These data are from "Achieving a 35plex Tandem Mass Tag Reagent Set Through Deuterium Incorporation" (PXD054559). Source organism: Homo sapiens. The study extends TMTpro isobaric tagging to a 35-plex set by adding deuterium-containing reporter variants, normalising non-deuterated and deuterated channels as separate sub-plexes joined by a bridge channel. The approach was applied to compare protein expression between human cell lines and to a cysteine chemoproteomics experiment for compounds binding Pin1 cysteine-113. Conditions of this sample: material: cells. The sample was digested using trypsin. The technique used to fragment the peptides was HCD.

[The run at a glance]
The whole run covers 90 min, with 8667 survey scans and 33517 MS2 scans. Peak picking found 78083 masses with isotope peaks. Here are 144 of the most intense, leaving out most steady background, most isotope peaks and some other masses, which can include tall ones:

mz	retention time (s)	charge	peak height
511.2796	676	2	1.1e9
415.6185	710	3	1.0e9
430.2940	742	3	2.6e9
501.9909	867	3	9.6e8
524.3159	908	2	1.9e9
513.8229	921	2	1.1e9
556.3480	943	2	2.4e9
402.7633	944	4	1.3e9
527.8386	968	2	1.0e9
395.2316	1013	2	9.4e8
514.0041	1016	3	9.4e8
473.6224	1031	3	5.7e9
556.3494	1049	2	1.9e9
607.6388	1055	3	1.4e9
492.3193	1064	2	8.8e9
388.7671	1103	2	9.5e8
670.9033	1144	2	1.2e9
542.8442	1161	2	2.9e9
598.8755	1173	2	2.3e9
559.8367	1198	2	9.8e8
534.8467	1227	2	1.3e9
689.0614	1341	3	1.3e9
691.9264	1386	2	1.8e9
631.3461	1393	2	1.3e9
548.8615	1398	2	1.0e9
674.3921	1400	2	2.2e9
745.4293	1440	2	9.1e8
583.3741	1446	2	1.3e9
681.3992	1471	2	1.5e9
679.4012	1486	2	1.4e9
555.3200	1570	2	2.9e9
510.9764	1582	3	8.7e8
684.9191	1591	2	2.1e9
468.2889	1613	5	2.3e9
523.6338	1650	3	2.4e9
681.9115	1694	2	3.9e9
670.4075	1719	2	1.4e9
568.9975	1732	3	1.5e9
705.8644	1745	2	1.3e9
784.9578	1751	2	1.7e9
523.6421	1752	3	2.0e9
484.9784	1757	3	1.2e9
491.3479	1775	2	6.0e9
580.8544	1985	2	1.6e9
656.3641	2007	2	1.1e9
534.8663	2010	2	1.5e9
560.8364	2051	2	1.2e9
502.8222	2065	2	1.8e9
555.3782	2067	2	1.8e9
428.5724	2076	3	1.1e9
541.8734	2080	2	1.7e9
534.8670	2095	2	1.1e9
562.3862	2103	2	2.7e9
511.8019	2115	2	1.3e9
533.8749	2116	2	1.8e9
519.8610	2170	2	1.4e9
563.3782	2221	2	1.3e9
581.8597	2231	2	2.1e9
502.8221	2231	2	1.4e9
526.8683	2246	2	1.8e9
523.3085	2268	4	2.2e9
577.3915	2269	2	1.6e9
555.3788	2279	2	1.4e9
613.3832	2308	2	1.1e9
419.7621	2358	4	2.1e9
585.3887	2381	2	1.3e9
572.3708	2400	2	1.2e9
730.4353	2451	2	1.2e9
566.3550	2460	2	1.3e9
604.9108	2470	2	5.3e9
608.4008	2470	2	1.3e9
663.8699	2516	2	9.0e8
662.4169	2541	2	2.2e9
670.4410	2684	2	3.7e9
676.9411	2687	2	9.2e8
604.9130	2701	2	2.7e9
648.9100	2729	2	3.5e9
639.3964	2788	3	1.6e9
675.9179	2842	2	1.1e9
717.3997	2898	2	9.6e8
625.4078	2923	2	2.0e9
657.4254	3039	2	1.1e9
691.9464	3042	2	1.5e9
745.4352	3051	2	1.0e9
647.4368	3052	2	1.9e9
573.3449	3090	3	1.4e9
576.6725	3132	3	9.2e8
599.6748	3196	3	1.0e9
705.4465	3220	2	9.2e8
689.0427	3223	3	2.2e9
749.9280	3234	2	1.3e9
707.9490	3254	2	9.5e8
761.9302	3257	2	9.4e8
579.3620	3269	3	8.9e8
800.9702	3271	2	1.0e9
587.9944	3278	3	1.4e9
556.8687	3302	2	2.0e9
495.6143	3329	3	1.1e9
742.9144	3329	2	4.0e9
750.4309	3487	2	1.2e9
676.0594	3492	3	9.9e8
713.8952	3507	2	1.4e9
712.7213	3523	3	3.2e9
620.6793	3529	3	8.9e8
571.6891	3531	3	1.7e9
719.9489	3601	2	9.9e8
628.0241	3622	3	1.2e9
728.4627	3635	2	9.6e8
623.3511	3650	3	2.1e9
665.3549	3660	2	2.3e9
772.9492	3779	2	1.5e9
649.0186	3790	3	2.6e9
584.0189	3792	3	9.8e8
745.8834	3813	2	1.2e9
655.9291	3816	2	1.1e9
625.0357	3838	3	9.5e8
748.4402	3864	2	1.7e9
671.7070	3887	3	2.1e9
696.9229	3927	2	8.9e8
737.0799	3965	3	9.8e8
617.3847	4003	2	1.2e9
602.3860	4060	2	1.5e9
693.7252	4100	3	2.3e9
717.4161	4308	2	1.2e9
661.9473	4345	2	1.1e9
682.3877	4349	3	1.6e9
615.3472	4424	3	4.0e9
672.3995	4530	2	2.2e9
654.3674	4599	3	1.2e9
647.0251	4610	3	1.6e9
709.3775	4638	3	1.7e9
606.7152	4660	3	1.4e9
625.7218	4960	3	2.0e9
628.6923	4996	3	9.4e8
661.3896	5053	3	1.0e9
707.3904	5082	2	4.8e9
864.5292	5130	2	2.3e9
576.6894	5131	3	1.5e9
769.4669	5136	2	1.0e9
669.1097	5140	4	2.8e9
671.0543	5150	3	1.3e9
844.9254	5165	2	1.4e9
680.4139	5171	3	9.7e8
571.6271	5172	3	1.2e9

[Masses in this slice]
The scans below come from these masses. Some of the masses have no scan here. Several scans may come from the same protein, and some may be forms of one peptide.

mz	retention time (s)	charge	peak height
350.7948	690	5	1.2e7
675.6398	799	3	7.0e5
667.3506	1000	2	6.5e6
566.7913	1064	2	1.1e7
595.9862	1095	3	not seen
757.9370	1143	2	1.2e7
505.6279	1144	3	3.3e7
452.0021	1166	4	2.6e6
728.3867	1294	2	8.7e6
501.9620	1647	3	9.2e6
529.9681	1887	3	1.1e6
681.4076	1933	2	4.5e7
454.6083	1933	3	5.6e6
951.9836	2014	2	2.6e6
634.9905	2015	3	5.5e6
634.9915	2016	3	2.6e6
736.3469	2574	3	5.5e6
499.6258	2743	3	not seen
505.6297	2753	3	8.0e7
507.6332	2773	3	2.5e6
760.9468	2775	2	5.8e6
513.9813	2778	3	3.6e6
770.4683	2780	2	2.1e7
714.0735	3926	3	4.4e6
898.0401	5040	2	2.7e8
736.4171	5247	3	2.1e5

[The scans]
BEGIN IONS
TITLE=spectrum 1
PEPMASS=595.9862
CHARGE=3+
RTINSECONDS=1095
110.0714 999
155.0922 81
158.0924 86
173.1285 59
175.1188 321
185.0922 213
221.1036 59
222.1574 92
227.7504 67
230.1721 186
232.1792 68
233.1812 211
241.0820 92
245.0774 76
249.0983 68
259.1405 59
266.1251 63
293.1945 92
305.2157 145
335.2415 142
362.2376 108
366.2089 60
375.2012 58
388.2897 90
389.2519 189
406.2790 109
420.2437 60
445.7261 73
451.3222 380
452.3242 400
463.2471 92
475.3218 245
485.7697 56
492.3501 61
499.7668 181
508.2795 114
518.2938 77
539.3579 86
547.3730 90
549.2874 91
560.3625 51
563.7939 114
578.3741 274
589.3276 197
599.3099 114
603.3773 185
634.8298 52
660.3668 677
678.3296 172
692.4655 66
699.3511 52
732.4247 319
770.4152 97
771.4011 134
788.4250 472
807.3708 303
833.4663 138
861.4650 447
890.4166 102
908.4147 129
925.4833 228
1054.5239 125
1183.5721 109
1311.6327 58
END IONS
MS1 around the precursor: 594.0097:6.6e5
Likeliest peptide: (tmtpro)-GLQEEHQAAELTR
Match confidence: near certain
Source protein: Centrobin (CNTROB, Q8N137)
Fragment matches:
ion	m/z
y1	175.1188
y3	389.2519
y4	518.2938
y5	589.3276
y6	660.3668
y7	788.4250
y8	925.4833
y8++	463.2471
y9	1054.5239
y10	1183.5721
y11	1311.6327
b1	362.2376
b2	475.3218
b3	603.3773
b4	732.4247
b5	861.4650
b6++	499.7668
b7++	563.7939
b8++	599.3099
b9++	634.8298
b10++	699.3511
y1-NH3	158.0924
y2-NH3	259.1405
y7-H2O	770.4152
y7-NH3	771.4011
a5	833.4663
int HQ	266.1251
imm. H	110.0714
intact tag	305.2157

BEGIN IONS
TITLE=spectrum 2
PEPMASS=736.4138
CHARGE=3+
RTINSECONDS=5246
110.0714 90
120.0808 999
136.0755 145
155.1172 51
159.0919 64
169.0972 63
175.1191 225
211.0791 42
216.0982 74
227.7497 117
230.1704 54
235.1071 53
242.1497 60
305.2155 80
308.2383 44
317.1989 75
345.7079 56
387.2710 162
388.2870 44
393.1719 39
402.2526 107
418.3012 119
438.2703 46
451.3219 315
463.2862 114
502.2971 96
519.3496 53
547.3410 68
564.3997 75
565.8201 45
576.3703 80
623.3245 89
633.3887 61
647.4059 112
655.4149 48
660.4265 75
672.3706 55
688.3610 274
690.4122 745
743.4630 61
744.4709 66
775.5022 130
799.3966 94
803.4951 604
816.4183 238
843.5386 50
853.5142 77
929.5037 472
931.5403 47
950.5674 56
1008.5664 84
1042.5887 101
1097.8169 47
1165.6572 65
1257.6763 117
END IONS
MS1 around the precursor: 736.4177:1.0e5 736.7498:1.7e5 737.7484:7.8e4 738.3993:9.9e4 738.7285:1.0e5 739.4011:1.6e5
Likeliest peptide: (tmtpro)-GTLGGLFSQILQGEDIVR
Match confidence: very likely
Source protein: Apoptosis inhibitor 5 (API5, Q9BZZ5)
Fragment matches:
ion	m/z
y1	175.1191
y3	387.2710
y4	502.2971
y6	688.3610
y7	816.4183
y8	929.5037
y9	1042.5887
y11	1257.6763
b2	463.2862
b3	576.3703
b4	633.3887
b5	690.4122
b6	803.4951
b7	950.5674
b9	1165.6572
y7-NH3	799.3966
a6	775.5022
int SQ	216.0982
int FS	235.1071
int QI	242.1497
imm. F	120.0808
intact tag	305.2155

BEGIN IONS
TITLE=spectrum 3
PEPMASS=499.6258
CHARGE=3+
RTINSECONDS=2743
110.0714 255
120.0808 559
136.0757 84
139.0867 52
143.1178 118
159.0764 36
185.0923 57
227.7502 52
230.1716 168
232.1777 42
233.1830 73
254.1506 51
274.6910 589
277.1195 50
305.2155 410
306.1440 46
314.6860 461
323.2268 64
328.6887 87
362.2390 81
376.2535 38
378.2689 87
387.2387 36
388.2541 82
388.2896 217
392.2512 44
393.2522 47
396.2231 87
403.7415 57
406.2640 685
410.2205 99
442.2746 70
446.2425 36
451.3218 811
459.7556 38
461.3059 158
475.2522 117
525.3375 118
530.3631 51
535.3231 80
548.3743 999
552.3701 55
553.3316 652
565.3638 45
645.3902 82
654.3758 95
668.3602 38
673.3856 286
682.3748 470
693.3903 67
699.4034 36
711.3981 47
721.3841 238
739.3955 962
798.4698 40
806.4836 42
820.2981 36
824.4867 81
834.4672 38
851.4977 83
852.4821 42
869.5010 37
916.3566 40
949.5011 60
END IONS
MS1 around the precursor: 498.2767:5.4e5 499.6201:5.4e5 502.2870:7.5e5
Likeliest peptide: (tmtpro)-TFEGID(-h2o)PK(tmtpro)
Match confidence: very likely
Source protein: Rab GDP dissociation inhibitor beta (GDI2, P50395)
Fragment matches:
ion	m/z
y1	451.3218
y2	548.3743
y2++	274.6910
y3	645.3902
b1	406.2640
b2	553.3316
b3	682.3748
b4	739.3955
b5	852.4821
b6	949.5011
y2-H2O	530.3631
y3-NH3++	314.6860
y5-NH3	798.4698
b2-H2O	535.3231
b4-H2O	721.3841
b5-H2O	834.4672
a1	378.2689
a2	525.3375
a3	654.3758
a4	711.3981
a5	824.4867
int FE	277.1195
imm. F	120.0808
intact tag	305.2155

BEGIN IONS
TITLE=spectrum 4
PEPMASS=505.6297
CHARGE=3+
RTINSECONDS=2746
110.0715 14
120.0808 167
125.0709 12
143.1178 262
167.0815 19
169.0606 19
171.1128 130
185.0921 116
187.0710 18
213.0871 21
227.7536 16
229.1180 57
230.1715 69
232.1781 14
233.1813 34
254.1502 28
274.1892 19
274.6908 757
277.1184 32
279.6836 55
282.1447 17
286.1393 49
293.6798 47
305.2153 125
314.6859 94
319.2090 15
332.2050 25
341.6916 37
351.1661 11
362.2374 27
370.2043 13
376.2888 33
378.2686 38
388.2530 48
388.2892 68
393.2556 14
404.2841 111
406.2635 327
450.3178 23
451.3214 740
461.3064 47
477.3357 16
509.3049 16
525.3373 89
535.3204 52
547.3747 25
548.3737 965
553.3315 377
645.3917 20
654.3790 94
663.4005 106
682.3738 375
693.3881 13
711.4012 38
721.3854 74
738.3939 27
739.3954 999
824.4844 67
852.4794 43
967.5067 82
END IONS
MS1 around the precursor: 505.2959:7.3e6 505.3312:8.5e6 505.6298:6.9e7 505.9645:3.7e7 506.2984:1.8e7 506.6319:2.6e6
Relative to scan 3, this peptide measures about 18.01 Da heavier. Shared peaks include scan 3's b1, b2, b3, b4, b5, y1, y2 and y2++. Moved by the same mass: that scan's b6 to 967.5067, y3 to 663.4005.
Likeliest peptide: (tmtpro)-TFEGIDPK(tmtpro)
Match confidence: near certain
Source protein: Rab GDP dissociation inhibitor beta (GDI2, P50395)
Fragment matches:
ion	m/z
y1	451.3214
y2	548.3737
y2++	274.6908
y3	663.4005
y3++	332.2050
b1	406.2635
b2	553.3315
b3	682.3738
b4	739.3954
b5	852.4794
b6	967.5067
y3-H2O	645.3917
b2-H2O	535.3204
b4-H2O	721.3854
a1	378.2686
a2	525.3373
a3	654.3790
a4	711.4012
a5	824.4844
int GI-CO	143.1178
int EG-H2O	169.0606
int GI	171.1128
int DP-CO	185.0921
int EG	187.0710
int DP	213.0871
int ID	229.1180
int FE	277.1184
int GID	286.1393
imm. F	120.0808
intact tag	305.2153

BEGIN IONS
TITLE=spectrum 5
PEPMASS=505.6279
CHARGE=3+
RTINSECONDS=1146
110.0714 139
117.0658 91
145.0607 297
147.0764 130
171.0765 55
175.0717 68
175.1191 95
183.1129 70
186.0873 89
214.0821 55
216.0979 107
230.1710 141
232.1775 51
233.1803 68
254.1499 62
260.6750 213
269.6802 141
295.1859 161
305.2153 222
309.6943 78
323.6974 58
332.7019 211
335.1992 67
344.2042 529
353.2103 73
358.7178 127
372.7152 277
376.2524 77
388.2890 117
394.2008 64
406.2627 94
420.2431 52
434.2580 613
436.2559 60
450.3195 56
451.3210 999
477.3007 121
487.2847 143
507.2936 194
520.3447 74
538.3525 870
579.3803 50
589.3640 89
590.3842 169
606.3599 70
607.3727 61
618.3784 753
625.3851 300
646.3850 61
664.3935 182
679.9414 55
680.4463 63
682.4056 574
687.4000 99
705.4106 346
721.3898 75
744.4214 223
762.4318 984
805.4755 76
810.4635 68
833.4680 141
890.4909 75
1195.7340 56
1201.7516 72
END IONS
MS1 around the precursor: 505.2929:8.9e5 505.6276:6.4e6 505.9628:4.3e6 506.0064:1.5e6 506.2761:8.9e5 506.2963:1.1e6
Likeliest peptide: (tmtpro)-EALSGAGSSK(tmtpro)
Match confidence: near certain
Source protein: Chromodomain-helicase-DNA-binding protein 1 (CHD1, O14646)
Fragment matches:
ion	m/z
y1	451.3210
y2	538.3525
y2++	269.6802
y3	625.3851
y4	682.4056
y6	810.4635
b1	434.2580
b3	618.3784
b4	705.4106
b5	762.4318
b6	833.4680
b7	890.4909
y2-H2O	520.3447
y2-H2O++	260.6750
y3-H2O	607.3727
y4-H2O	664.3935
y4-H2O++	332.7019
b2-H2O	487.2847
b4-H2O	687.4000
b5-H2O	744.4214
a1	406.2627
a2	477.3007
a3	590.3842
a6	805.4755
int SG-CO	117.0658
int SG	145.0607
int SS-CO	147.0764
int SS	175.0717
int GAG	186.0873
int SGA	216.0979
intact tag	305.2153

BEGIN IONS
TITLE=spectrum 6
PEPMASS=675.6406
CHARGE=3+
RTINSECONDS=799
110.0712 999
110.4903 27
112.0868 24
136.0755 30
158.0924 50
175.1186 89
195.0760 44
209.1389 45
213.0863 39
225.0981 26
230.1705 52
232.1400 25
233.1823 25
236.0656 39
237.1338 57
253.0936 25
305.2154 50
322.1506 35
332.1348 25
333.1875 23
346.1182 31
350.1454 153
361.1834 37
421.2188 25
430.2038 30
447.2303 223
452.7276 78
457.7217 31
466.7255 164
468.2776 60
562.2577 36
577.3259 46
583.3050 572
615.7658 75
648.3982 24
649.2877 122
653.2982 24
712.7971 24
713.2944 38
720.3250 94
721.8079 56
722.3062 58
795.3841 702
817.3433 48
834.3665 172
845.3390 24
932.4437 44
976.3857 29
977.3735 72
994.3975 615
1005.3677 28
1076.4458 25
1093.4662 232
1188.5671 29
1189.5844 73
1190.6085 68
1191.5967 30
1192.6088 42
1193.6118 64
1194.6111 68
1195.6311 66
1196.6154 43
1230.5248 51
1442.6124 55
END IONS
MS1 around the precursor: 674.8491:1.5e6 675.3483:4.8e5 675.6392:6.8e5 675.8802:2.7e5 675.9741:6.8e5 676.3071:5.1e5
Likeliest peptide: (tmtpro)-YDPDHVC(cam)NASDNTGR
Match confidence: near certain
Source protein: Protein adenylyltransferase SelO, mitochondrial (SELENOO, Q9BVL4)
Fragment matches:
ion	m/z
y1	175.1186
y2	232.1400
y3	333.1875
y4	447.2303
y5	562.2577
y6	649.2877
y7	720.3250
y8	834.3665
y9	994.3975
y10	1093.4662
y11	1230.5248
y11++	615.7658
y13	1442.6124
y13++	721.8079
b1	468.2776
b2	583.3050
b4	795.3841
b5	932.4437
b5++	466.7255
b8++	653.2982
y1-NH3	158.0924
y4-NH3	430.2038
y8-NH3	817.3433
y9-H2O	976.3857
y9-NH3	977.3735
y10-NH3	1076.4458
y13-H2O++	712.7971
y13-NH3++	713.2944
b5-H2O++	457.7217
int HV-CO	209.1389
int DP	213.0863
int DH-CO	225.0981
int HV	237.1338
int DH	253.0936
int C(cam)NA	346.1182
int PDH	350.1454
imm. H	110.0712
imm. R-NH3	112.0868
imm. Y	136.0755
intact tag	305.2154
y13++ iso1	722.3062

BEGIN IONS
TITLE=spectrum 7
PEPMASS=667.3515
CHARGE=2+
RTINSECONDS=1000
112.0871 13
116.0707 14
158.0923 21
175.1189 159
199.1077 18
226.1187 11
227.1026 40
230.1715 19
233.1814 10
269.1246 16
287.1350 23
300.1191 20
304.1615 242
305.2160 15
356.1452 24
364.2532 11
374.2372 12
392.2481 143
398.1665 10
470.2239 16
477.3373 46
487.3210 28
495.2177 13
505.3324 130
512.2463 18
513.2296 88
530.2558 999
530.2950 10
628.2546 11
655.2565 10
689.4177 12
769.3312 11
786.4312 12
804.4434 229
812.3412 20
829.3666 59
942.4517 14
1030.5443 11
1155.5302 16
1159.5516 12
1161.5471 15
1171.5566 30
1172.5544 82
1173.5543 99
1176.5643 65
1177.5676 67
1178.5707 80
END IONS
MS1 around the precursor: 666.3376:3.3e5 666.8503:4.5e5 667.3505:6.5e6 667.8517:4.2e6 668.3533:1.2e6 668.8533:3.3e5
Likeliest peptide: (tmtpro)-SIPSDPEER
Match confidence: near certain
Source protein: Chromodomain-helicase-DNA-binding protein 1 (CHD1, O14646)
Fragment matches:
ion	m/z
y1	175.1189
y2	304.1615
y4	530.2558
y7	829.3666
y8	942.4517
b1	392.2481
b2	505.3324
b4	689.4177
b5	804.4434
b7	1030.5443
y1-NH3	158.0923
y2-NH3	287.1350
y4-H2O	512.2463
y4-NH3	513.2296
y5-NH3	628.2546
y7-NH3	812.3412
b2-H2O	487.3210
b5-H2O	786.4312
a1	364.2532
a2	477.3373
int PE-CO	199.1077
int PE	227.1026
int PSD	300.1191
int PEE	356.1452
int PSDPEE	655.2565
imm. R-NH3	112.0871
intact tag	305.2160

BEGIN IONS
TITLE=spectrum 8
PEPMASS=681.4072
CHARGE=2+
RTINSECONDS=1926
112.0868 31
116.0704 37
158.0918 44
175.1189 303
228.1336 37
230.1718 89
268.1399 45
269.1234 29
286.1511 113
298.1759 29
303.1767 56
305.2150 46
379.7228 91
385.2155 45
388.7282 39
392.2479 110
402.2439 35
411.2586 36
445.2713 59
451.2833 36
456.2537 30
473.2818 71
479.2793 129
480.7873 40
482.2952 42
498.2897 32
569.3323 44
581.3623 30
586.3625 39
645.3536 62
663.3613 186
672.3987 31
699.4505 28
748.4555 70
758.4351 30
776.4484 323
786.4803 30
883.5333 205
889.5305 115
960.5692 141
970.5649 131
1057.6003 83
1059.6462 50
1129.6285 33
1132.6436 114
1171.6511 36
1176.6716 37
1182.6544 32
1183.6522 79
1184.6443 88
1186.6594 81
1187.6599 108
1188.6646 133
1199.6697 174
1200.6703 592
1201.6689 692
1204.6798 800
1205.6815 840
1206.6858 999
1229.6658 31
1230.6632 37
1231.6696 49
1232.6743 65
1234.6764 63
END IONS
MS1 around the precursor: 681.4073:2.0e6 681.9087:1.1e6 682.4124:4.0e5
Likeliest peptide: (tmtpro)-SSPSILAVQR
Match confidence: near certain
Source protein: Chromodomain-helicase-DNA-binding protein 1 (CHD1, O14646)
Fragment matches:
ion	m/z
y1	175.1189
y2	303.1767
y3	402.2439
y4	473.2818
y5	586.3625
y6	699.4505
y7	786.4803
y8	883.5333
y9	970.5649
b1	392.2479
b2	479.2793
b4	663.3613
b5	776.4484
b6	889.5305
b7	960.5692
b8	1059.6462
y1-NH3	158.0918
y2-NH3	286.1511
y3-NH3	385.2155
y4-NH3	456.2537
y5-NH3	569.3323
b4-H2O	645.3536
b5-H2O	758.4351
a2	451.2833
a5	748.4555
p-H2O++	672.3987
int PSI	298.1759
int PSIL	411.2586
int PSILA	482.2952
int PSILAV	581.3623
imm. R-NH3	112.0868
intact tag	305.2150

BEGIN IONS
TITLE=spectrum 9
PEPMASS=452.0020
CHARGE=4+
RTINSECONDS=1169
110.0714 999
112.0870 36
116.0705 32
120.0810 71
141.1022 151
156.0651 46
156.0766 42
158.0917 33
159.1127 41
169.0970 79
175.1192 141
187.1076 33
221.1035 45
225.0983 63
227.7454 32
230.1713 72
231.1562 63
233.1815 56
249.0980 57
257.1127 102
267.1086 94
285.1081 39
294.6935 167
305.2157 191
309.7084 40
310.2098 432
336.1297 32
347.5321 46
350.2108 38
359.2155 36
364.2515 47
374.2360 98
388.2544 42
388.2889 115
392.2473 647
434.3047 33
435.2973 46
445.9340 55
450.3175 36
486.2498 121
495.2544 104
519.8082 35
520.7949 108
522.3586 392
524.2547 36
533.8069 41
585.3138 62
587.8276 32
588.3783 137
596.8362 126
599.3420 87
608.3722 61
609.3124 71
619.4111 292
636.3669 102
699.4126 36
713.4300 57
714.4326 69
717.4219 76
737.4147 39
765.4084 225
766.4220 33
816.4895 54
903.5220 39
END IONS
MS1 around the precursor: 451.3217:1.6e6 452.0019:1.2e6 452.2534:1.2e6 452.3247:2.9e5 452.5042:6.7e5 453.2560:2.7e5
Likeliest peptide: (tmtpro)-SPFEHSVEHK(tmtpro)
Match confidence: near certain
Source protein: Chromodomain-helicase-DNA-binding protein 1 (CHD1, O14646)
Fragment matches:
ion	m/z
y2	588.3783
y2++	294.6935
y3	717.4219
y3++	359.2155
y4	816.4895
y5	903.5220
y6++	520.7949
y6+++	347.5321
y7++	585.3138
b1	392.2473
b3	636.3669
b4	765.4084
b6++	495.2544
b8++	609.3124
y3-H2O	699.4126
y3-H2O++	350.2108
b6-H2O++	486.2498
a1	364.2515
a3	608.3722
a4	737.4147
int SV-CO	159.1127
int SV-H2O	169.0970
int SV	187.1076
int HS	225.0983
int EH-H2O	249.0980
int EH	267.1086
imm. H	110.0714
imm. F	120.0810
intact tag	305.2157

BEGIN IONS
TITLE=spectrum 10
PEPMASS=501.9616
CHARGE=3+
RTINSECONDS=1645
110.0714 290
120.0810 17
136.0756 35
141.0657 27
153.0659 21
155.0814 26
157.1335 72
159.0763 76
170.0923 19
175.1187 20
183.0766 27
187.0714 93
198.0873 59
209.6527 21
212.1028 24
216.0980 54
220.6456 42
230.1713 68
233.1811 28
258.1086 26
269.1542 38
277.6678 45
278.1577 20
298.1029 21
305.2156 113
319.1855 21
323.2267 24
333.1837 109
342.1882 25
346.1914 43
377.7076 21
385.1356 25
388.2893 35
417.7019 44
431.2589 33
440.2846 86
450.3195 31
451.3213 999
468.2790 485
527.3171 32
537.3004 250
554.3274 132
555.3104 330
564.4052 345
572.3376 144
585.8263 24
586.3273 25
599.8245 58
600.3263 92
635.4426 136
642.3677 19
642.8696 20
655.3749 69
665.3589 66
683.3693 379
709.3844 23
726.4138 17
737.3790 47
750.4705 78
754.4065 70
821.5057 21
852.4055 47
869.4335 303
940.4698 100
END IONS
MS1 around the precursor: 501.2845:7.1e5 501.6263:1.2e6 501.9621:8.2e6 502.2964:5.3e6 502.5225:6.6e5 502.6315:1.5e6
Likeliest peptide: (tmtpro)-YSQADALK(tmtpro)
Match confidence: near certain
Source protein: Histone-lysine N-methyltransferase EZH2 (EZH2, Q15910) (or a close relative)
Fragment matches:
ion	m/z
y1	451.3213
y2	564.4052
y3	635.4426
y4	750.4705
y5	821.5057
b1	468.2790
b2	555.3104
b3	683.3693
b4	754.4065
b5	869.4335
b6	940.4698
b2-H2O	537.3004
b3-H2O	665.3589
b4-NH3	737.3790
b5-NH3	852.4055
a1	440.2846
a2	527.3171
a3	655.3749
a4	726.4138
int AD-CO	159.0763
int AD	187.0714
int SQ-H2O	198.0873
int SQ	216.0980
int ADA	258.1086
imm. Y	136.0756
intact tag	305.2156

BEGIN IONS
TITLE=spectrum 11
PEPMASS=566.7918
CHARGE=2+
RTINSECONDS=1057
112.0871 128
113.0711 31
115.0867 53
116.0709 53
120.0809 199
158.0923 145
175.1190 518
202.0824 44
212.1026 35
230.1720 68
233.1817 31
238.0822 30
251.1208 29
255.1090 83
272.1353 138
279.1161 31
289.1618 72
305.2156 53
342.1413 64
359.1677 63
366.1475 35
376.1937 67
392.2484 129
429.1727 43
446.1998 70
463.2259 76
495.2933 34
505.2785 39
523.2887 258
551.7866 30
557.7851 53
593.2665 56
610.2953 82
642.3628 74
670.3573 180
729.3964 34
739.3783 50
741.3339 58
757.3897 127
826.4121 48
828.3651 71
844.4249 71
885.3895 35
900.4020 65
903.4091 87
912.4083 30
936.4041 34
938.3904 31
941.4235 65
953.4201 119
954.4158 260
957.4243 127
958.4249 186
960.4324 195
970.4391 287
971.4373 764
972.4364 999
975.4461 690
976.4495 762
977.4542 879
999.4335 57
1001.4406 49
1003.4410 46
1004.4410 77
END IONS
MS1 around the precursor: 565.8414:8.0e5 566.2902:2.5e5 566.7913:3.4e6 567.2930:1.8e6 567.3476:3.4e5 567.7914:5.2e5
Likeliest peptide: (tmtpro)-SMFSSNR
Match confidence: near certain
Source protein: Histone-lysine N-methyltransferase EZH2 (EZH2, Q15910)
Fragment matches:
ion	m/z
y1	175.1190
y2	289.1618
y3	376.1937
y4	463.2259
y5	610.2953
y6	741.3339
b1	392.2484
b2	523.2887
b3	670.3573
b4	757.3897
b5	844.4249
y1-NH3	158.0923
y2-NH3	272.1353
y3-NH3	359.1677
y4-NH3	446.1998
y5-NH3	593.2665
b2-H2O	505.2785
b4-H2O	739.3783
b5-H2O	826.4121
a2	495.2933
a3	642.3628
a4	729.3964
p-H2O++	557.7851
int MFS	366.1475
imm. R-NH3	112.0871
imm. F	120.0809
intact tag	305.2156

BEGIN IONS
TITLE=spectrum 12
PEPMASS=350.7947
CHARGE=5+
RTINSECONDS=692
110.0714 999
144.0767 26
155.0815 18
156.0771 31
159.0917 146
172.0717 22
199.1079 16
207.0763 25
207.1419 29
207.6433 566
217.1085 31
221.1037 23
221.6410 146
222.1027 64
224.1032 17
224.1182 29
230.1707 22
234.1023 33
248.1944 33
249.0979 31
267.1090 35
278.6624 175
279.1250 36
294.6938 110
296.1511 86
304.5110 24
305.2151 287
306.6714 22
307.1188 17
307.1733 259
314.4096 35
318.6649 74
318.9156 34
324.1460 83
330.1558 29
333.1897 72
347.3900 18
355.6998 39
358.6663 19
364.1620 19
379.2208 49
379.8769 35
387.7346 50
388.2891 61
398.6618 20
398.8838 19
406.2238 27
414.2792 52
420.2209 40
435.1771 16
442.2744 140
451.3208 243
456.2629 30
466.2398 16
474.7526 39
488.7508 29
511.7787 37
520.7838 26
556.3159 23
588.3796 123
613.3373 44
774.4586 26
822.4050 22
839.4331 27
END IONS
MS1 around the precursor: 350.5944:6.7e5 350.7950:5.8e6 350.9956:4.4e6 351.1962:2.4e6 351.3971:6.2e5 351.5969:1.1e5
Likeliest peptide: (tmtpro)-HNGPEHWHK(tmtpro)
Match confidence: near certain
Source protein: Carbonic anhydrase 2 (CA2, P00918)
Fragment matches:
ion	m/z
y1	451.3208
y2	588.3796
y2++	294.6938
y3	774.4586
y3++	387.7346
y4++	456.2629
y4+++	304.5110
y5++	520.7838
y6+++	379.8769
y7+++	398.8838
b1	442.2744
b1++	221.6410
b2	556.3159
b2++	278.6624
b3	613.3373
b3++	307.1733
b4++	355.6998
b5	839.4331
b5++	420.2209
b6++	488.7508
y3-NH3++	379.2208
y5-H2O++	511.7787
b5-NH3	822.4050
a1	414.2792
p-NH3^5	347.3900
int NG-CO	144.0767
int GP	155.0815
int NG	172.0717
int EH-H2O	249.0979
int EH	267.1090
int HW-CO	296.1511
int HW	324.1460
int PEH	364.1620
imm. H	110.0714
imm. W	159.0917
intact tag	305.2151

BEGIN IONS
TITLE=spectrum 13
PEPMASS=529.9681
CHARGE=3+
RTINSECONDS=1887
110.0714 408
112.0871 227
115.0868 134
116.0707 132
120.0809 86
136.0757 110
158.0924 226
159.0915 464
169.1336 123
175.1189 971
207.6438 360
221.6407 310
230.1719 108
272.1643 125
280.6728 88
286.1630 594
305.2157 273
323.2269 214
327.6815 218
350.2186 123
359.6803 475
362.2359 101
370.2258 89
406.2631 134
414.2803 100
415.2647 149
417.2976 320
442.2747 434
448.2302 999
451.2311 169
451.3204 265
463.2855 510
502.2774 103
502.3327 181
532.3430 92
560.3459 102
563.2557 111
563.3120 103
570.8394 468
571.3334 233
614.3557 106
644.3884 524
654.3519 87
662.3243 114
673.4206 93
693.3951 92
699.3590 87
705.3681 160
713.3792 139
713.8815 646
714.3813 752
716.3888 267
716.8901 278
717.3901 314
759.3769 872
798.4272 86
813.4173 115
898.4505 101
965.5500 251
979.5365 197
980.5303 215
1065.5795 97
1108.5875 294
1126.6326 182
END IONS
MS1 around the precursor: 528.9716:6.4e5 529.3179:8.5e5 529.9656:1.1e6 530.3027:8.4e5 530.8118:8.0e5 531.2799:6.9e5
Likeliest peptide: (tmtpro)-GTPLRPVDSWR
Match confidence: near certain
Source protein: [F-actin]-monooxygenase MICAL2 (MICAL2, O94851)
Fragment matches:
ion	m/z
y1	175.1189
y3	448.2302
y4	563.2557
y5	662.3243
y6	759.3769
y9++	563.3120
b1	362.2359
b2	463.2855
b4	673.4206
b5++	415.2647
b8++	570.8394
b9++	614.3557
y1-NH3	158.0924
y7-NH3	898.4505
y9-NH3	1108.5875
b5-H2O++	406.2631
a3	532.3430
imm. R-NH3	112.0871
imm. W	159.0915
intact tag	305.2157

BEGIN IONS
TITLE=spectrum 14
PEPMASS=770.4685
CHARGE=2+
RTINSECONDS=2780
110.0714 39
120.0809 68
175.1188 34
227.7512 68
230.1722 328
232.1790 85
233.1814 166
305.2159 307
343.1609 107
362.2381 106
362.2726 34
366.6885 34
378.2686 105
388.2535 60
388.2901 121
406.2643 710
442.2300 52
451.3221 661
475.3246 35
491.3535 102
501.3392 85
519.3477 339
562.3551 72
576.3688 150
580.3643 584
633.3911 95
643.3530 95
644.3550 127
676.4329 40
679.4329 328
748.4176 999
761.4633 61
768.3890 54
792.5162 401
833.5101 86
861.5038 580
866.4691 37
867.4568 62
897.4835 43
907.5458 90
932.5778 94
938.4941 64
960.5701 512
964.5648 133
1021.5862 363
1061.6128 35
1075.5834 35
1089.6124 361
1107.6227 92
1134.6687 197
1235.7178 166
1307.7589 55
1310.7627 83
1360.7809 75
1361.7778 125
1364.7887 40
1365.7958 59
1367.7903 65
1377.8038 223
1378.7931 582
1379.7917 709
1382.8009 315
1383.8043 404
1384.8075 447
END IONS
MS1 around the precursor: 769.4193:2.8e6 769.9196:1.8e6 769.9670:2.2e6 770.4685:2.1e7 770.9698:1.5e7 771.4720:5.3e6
Likeliest peptide: (tmtpro)-TIGGDLVEK(tmtpro)
Match confidence: near certain
Source protein: Phenylalanine--tRNA ligase, mitochondrial (FARS2, O95363)
Fragment matches:
ion	m/z
y1	451.3221
y2	580.3643
y3	679.4329
y4	792.5162
y5	907.5458
y6	964.5648
y7	1021.5862
y8	1134.6687
b1	406.2643
b2	519.3477
b3	576.3688
b4	633.3911
b5	748.4176
b6	861.5038
b7	960.5701
b8	1089.6124
y2-H2O	562.3551
b2-H2O	501.3392
a1	378.2686
a2	491.3535
a6	833.5101
a7	932.5778
a8	1061.6128
p-H2O++	761.4633
int IGGD	343.1609
intact tag	305.2159

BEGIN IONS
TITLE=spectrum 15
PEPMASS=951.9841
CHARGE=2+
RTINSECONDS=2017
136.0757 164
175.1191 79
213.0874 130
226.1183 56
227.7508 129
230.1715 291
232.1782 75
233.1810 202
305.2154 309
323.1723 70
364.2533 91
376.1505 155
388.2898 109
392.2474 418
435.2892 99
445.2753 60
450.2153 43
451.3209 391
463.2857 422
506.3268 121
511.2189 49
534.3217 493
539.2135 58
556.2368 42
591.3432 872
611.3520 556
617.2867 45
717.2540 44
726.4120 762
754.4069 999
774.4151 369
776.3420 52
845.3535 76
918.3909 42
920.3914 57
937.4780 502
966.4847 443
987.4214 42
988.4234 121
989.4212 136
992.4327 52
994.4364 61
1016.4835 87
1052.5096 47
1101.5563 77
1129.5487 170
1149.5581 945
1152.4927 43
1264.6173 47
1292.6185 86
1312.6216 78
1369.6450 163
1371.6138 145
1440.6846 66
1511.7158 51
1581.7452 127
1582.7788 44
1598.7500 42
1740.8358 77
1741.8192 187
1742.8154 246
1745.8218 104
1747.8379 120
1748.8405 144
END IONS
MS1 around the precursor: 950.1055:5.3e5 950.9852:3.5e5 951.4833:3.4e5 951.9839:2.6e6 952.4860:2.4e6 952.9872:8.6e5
Likeliest peptide: (tmtpro)-SAAGYPDYYC(cam)K(tmtpro)
Match confidence: near certain
Source protein: Chromodomain-helicase-DNA-binding protein 1 (CHD1, O14646)
Fragment matches:
ion	m/z
y1	451.3209
y2	611.3520
y3	774.4151
y4	937.4780
y5	1052.5096
y6	1149.5581
y7	1312.6216
y8	1369.6450
y9	1440.6846
y10	1511.7158
b1	392.2474
b2	463.2857
b3	534.3217
b4	591.3432
b5	754.4069
b7	966.4847
b8	1129.5487
b9	1292.6185
b2-H2O	445.2753
a1	364.2533
a2	435.2892
a3	506.3268
a5	726.4120
a8	1101.5563
a9	1264.6173
int PD	213.0874
int YPD	376.1505
int YPDY	539.2135
imm. Y	136.0757
intact tag	305.2154

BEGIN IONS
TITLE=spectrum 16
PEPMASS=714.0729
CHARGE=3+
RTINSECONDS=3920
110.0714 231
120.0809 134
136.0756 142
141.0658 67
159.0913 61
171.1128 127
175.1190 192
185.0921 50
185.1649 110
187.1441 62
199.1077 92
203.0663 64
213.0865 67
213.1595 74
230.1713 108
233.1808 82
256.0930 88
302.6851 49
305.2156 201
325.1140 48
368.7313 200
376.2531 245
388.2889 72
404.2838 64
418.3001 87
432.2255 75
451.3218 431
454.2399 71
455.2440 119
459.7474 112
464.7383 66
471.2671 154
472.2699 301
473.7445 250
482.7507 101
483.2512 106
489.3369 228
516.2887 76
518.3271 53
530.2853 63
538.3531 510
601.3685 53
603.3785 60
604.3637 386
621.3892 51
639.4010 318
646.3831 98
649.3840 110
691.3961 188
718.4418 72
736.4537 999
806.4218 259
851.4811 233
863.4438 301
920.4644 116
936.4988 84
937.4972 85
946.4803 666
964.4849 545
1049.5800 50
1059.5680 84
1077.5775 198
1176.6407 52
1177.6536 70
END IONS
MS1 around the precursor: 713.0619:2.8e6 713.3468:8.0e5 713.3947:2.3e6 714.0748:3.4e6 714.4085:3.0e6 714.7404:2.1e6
Likeliest peptide: (tmtpro)-ALDSDGTLVLDPTSK(tmtpro)
Match confidence: near certain
Source protein: Exosome complex component RRP46 (EXOSC5, Q9NQT4)
Fragment matches:
ion	m/z
y1	451.3218
y2	538.3531
y3	639.4010
y4	736.4537
y4++	368.7313
y5	851.4811
b1	376.2531
b2	489.3369
b3	604.3637
b4	691.3961
b5	806.4218
b6	863.4438
b7	964.4849
b8	1077.5775
b9	1176.6407
y3-H2O	621.3892
y4-H2O	718.4418
b7-H2O	946.4803
b8-H2O	1059.5680
a7	936.4988
a8	1049.5800
int PT-CO	171.1128
int DP-CO	185.0921
int LV-CO	185.1649
int PT	199.1077
int DS	203.0663
int DP	213.0865
int LV	213.1595
intact tag	305.2156
a7 iso1	937.4972
b9 iso1	1177.6536

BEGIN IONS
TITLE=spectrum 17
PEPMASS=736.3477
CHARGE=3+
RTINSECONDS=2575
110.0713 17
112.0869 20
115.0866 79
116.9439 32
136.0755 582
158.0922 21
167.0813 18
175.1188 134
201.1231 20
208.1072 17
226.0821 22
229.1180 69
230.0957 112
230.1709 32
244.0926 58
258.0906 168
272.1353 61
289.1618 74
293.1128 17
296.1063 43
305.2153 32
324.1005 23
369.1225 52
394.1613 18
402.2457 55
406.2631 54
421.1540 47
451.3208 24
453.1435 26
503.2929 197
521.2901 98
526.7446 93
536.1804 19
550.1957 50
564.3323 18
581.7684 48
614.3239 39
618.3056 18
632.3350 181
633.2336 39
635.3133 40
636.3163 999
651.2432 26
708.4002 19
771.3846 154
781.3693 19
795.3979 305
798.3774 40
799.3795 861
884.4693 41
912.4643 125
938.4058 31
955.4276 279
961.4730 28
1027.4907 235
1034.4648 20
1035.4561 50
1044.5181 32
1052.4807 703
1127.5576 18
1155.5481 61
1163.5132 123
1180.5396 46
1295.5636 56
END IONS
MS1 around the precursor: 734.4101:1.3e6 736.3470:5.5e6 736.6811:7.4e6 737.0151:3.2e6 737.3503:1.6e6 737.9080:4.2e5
Likeliest peptide: (tmtpro)-TDDYLDQPC(cam)YETINR
Match confidence: near certain
Source protein: Rab GDP dissociation inhibitor beta (GDI2, P50395)
Fragment matches:
ion	m/z
y1	175.1188
y2	289.1618
y3	402.2457
y4	503.2929
y5	632.3350
y6	795.3979
y7	955.4276
y8	1052.4807
y8++	526.7446
y9	1180.5396
y10	1295.5636
b1	406.2631
b2	521.2901
b3	636.3163
b4	799.3795
b5	912.4643
b6	1027.4907
b7	1155.5481
y1-NH3	158.0922
y2-NH3	272.1353
y5-H2O	614.3239
y7-NH3	938.4058
y8-H2O	1034.4648
y8-NH3	1035.4561
y9-NH3	1163.5132
y9-H2O++	581.7684
b3-H2O	618.3056
b4-H2O	781.3693
a4	771.3846
a5	884.4693
a7	1127.5576
int LD-CO	201.1231
int LD	229.1180
int PC(cam)-CO	230.0957
int DQ	244.0926
int PC(cam)	258.0906
int YE	293.1128
int C(cam)Y-CO	296.1063
int C(cam)Y	324.1005
int YET	394.1613
int PC(cam)Y	421.1540
int C(cam)YE	453.1435
int PC(cam)YE	550.1957
int PC(cam)YET	651.2432
imm. R-NH3	112.0869
imm. Y	136.0755
intact tag	305.2153

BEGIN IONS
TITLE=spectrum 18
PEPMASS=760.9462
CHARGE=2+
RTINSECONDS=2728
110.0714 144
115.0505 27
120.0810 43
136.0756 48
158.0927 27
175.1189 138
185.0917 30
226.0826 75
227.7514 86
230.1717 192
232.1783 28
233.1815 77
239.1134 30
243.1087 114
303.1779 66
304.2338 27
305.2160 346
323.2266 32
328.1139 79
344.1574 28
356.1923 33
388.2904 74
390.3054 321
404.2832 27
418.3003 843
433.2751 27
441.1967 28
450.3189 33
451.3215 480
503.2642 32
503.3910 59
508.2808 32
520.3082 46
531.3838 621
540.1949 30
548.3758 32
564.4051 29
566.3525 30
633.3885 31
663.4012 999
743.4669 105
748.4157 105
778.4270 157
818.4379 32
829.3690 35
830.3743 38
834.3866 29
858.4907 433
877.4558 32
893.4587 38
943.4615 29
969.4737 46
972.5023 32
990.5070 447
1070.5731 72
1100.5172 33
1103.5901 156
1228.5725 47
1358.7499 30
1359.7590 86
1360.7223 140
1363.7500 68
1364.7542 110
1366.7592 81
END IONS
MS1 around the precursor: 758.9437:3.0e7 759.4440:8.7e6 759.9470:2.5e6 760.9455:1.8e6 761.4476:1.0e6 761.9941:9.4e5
Likeliest peptide: (tmtpro)-ILPDDPDK(tmtpro)
Match confidence: near certain
Source protein: Chromodomain-helicase-DNA-binding protein 1 (CHD1, O14646)
Fragment matches:
ion	m/z
y1	451.3215
y2	566.3525
y3	663.4012
y4	778.4270
y5	893.4587
y6	990.5070
y7	1103.5901
b1	418.3003
b2	531.3838
b4	743.4669
b5	858.4907
b7	1070.5731
y6-H2O	972.5023
a1	390.3054
a2	503.3910
int PDD	328.1139
int LPDD	441.1967
int PDDPD	540.1949
intact tag	305.2160

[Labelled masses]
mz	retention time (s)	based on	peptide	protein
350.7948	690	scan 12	(tmtpro)-HNGPEHWHK(tmtpro)	CA2
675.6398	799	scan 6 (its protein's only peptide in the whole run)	(tmtpro)-YDPDHVC(cam)NASDNTGR	SELENOO (rests on one peptide)
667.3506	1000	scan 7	(tmtpro)-SIPSDPEER	CHD1
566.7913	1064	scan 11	(tmtpro)-SMFSSNR	EZH2
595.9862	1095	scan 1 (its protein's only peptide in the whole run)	(tmtpro)-GLQEEHQAAELTR	CNTROB (rests on one peptide)
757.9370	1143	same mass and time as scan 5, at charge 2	(tmtpro)-EALSGAGSSK(tmtpro)	CHD1
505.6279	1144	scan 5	(tmtpro)-EALSGAGSSK(tmtpro)	CHD1
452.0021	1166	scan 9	(tmtpro)-SPFEHSVEHK(tmtpro)	CHD1
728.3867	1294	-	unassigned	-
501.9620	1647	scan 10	(tmtpro)-YSQADALK(tmtpro)	EZH2 (or a close relative)
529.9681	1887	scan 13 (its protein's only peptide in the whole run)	(tmtpro)-GTPLRPVDSWR	MICAL2 (rests on one peptide)
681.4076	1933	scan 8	(tmtpro)-SSPSILAVQR	CHD1
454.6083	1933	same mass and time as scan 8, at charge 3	(tmtpro)-SSPSILAVQR	CHD1
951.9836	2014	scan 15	(tmtpro)-SAAGYPDYYC(cam)K(tmtpro)	CHD1
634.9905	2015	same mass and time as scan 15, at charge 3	(tmtpro)-SAAGYPDYYC(cam)K(tmtpro)	CHD1
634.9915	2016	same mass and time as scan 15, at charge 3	(tmtpro)-SAAGYPDYYC(cam)K(tmtpro)	CHD1
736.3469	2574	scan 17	(tmtpro)-TDDYLDQPC(cam)YETINR	GDI2
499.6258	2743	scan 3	(tmtpro)-TFEGID(-h2o)PK(tmtpro)	GDI2
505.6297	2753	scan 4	(tmtpro)-TFEGIDPK(tmtpro)	GDI2
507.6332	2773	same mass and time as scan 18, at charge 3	(tmtpro)-ILPDDPDK(tmtpro)	CHD1
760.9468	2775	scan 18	(tmtpro)-ILPDDPDK(tmtpro)	CHD1
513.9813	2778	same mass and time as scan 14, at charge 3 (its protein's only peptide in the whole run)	(tmtpro)-TIGGDLVEK(tmtpro)	FARS2 (rests on one peptide)
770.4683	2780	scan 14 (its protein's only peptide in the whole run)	(tmtpro)-TIGGDLVEK(tmtpro)	FARS2 (rests on one peptide)
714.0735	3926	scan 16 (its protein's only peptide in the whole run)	(tmtpro)-ALDSDGTLVLDPTSK(tmtpro)	EXOSC5 (rests on one peptide)
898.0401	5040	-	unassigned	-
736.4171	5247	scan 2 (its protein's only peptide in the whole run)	(tmtpro)-GTLGGLFSQILQGEDIVR	API5 (rests on one peptide)

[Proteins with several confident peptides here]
- Scans 3, 4 and 17: 2 peptides of Rab GDP dissociation inhibitor beta (GDI2, P50395). These scans cover residues 157-164 and 194-208 of its 445 residues.
- Scans 5, 7, 8, 9, 15 and 18: 6 peptides of Chromodomain-helicase-DNA-binding protein 1 (CHD1, O14646). These scans cover residues 89-98, 402-412, 1227-1235, 1288-1295, 1321-1330 and 1689-1698 of its 1710 residues.
- Scans 10 and 11: 2 peptides of Histone-lysine N-methyltransferase EZH2 (EZH2, Q15910). These scans cover residues 40-46 and 728-735 of its 746 residues. 1 of the peptides could also come from a close relative.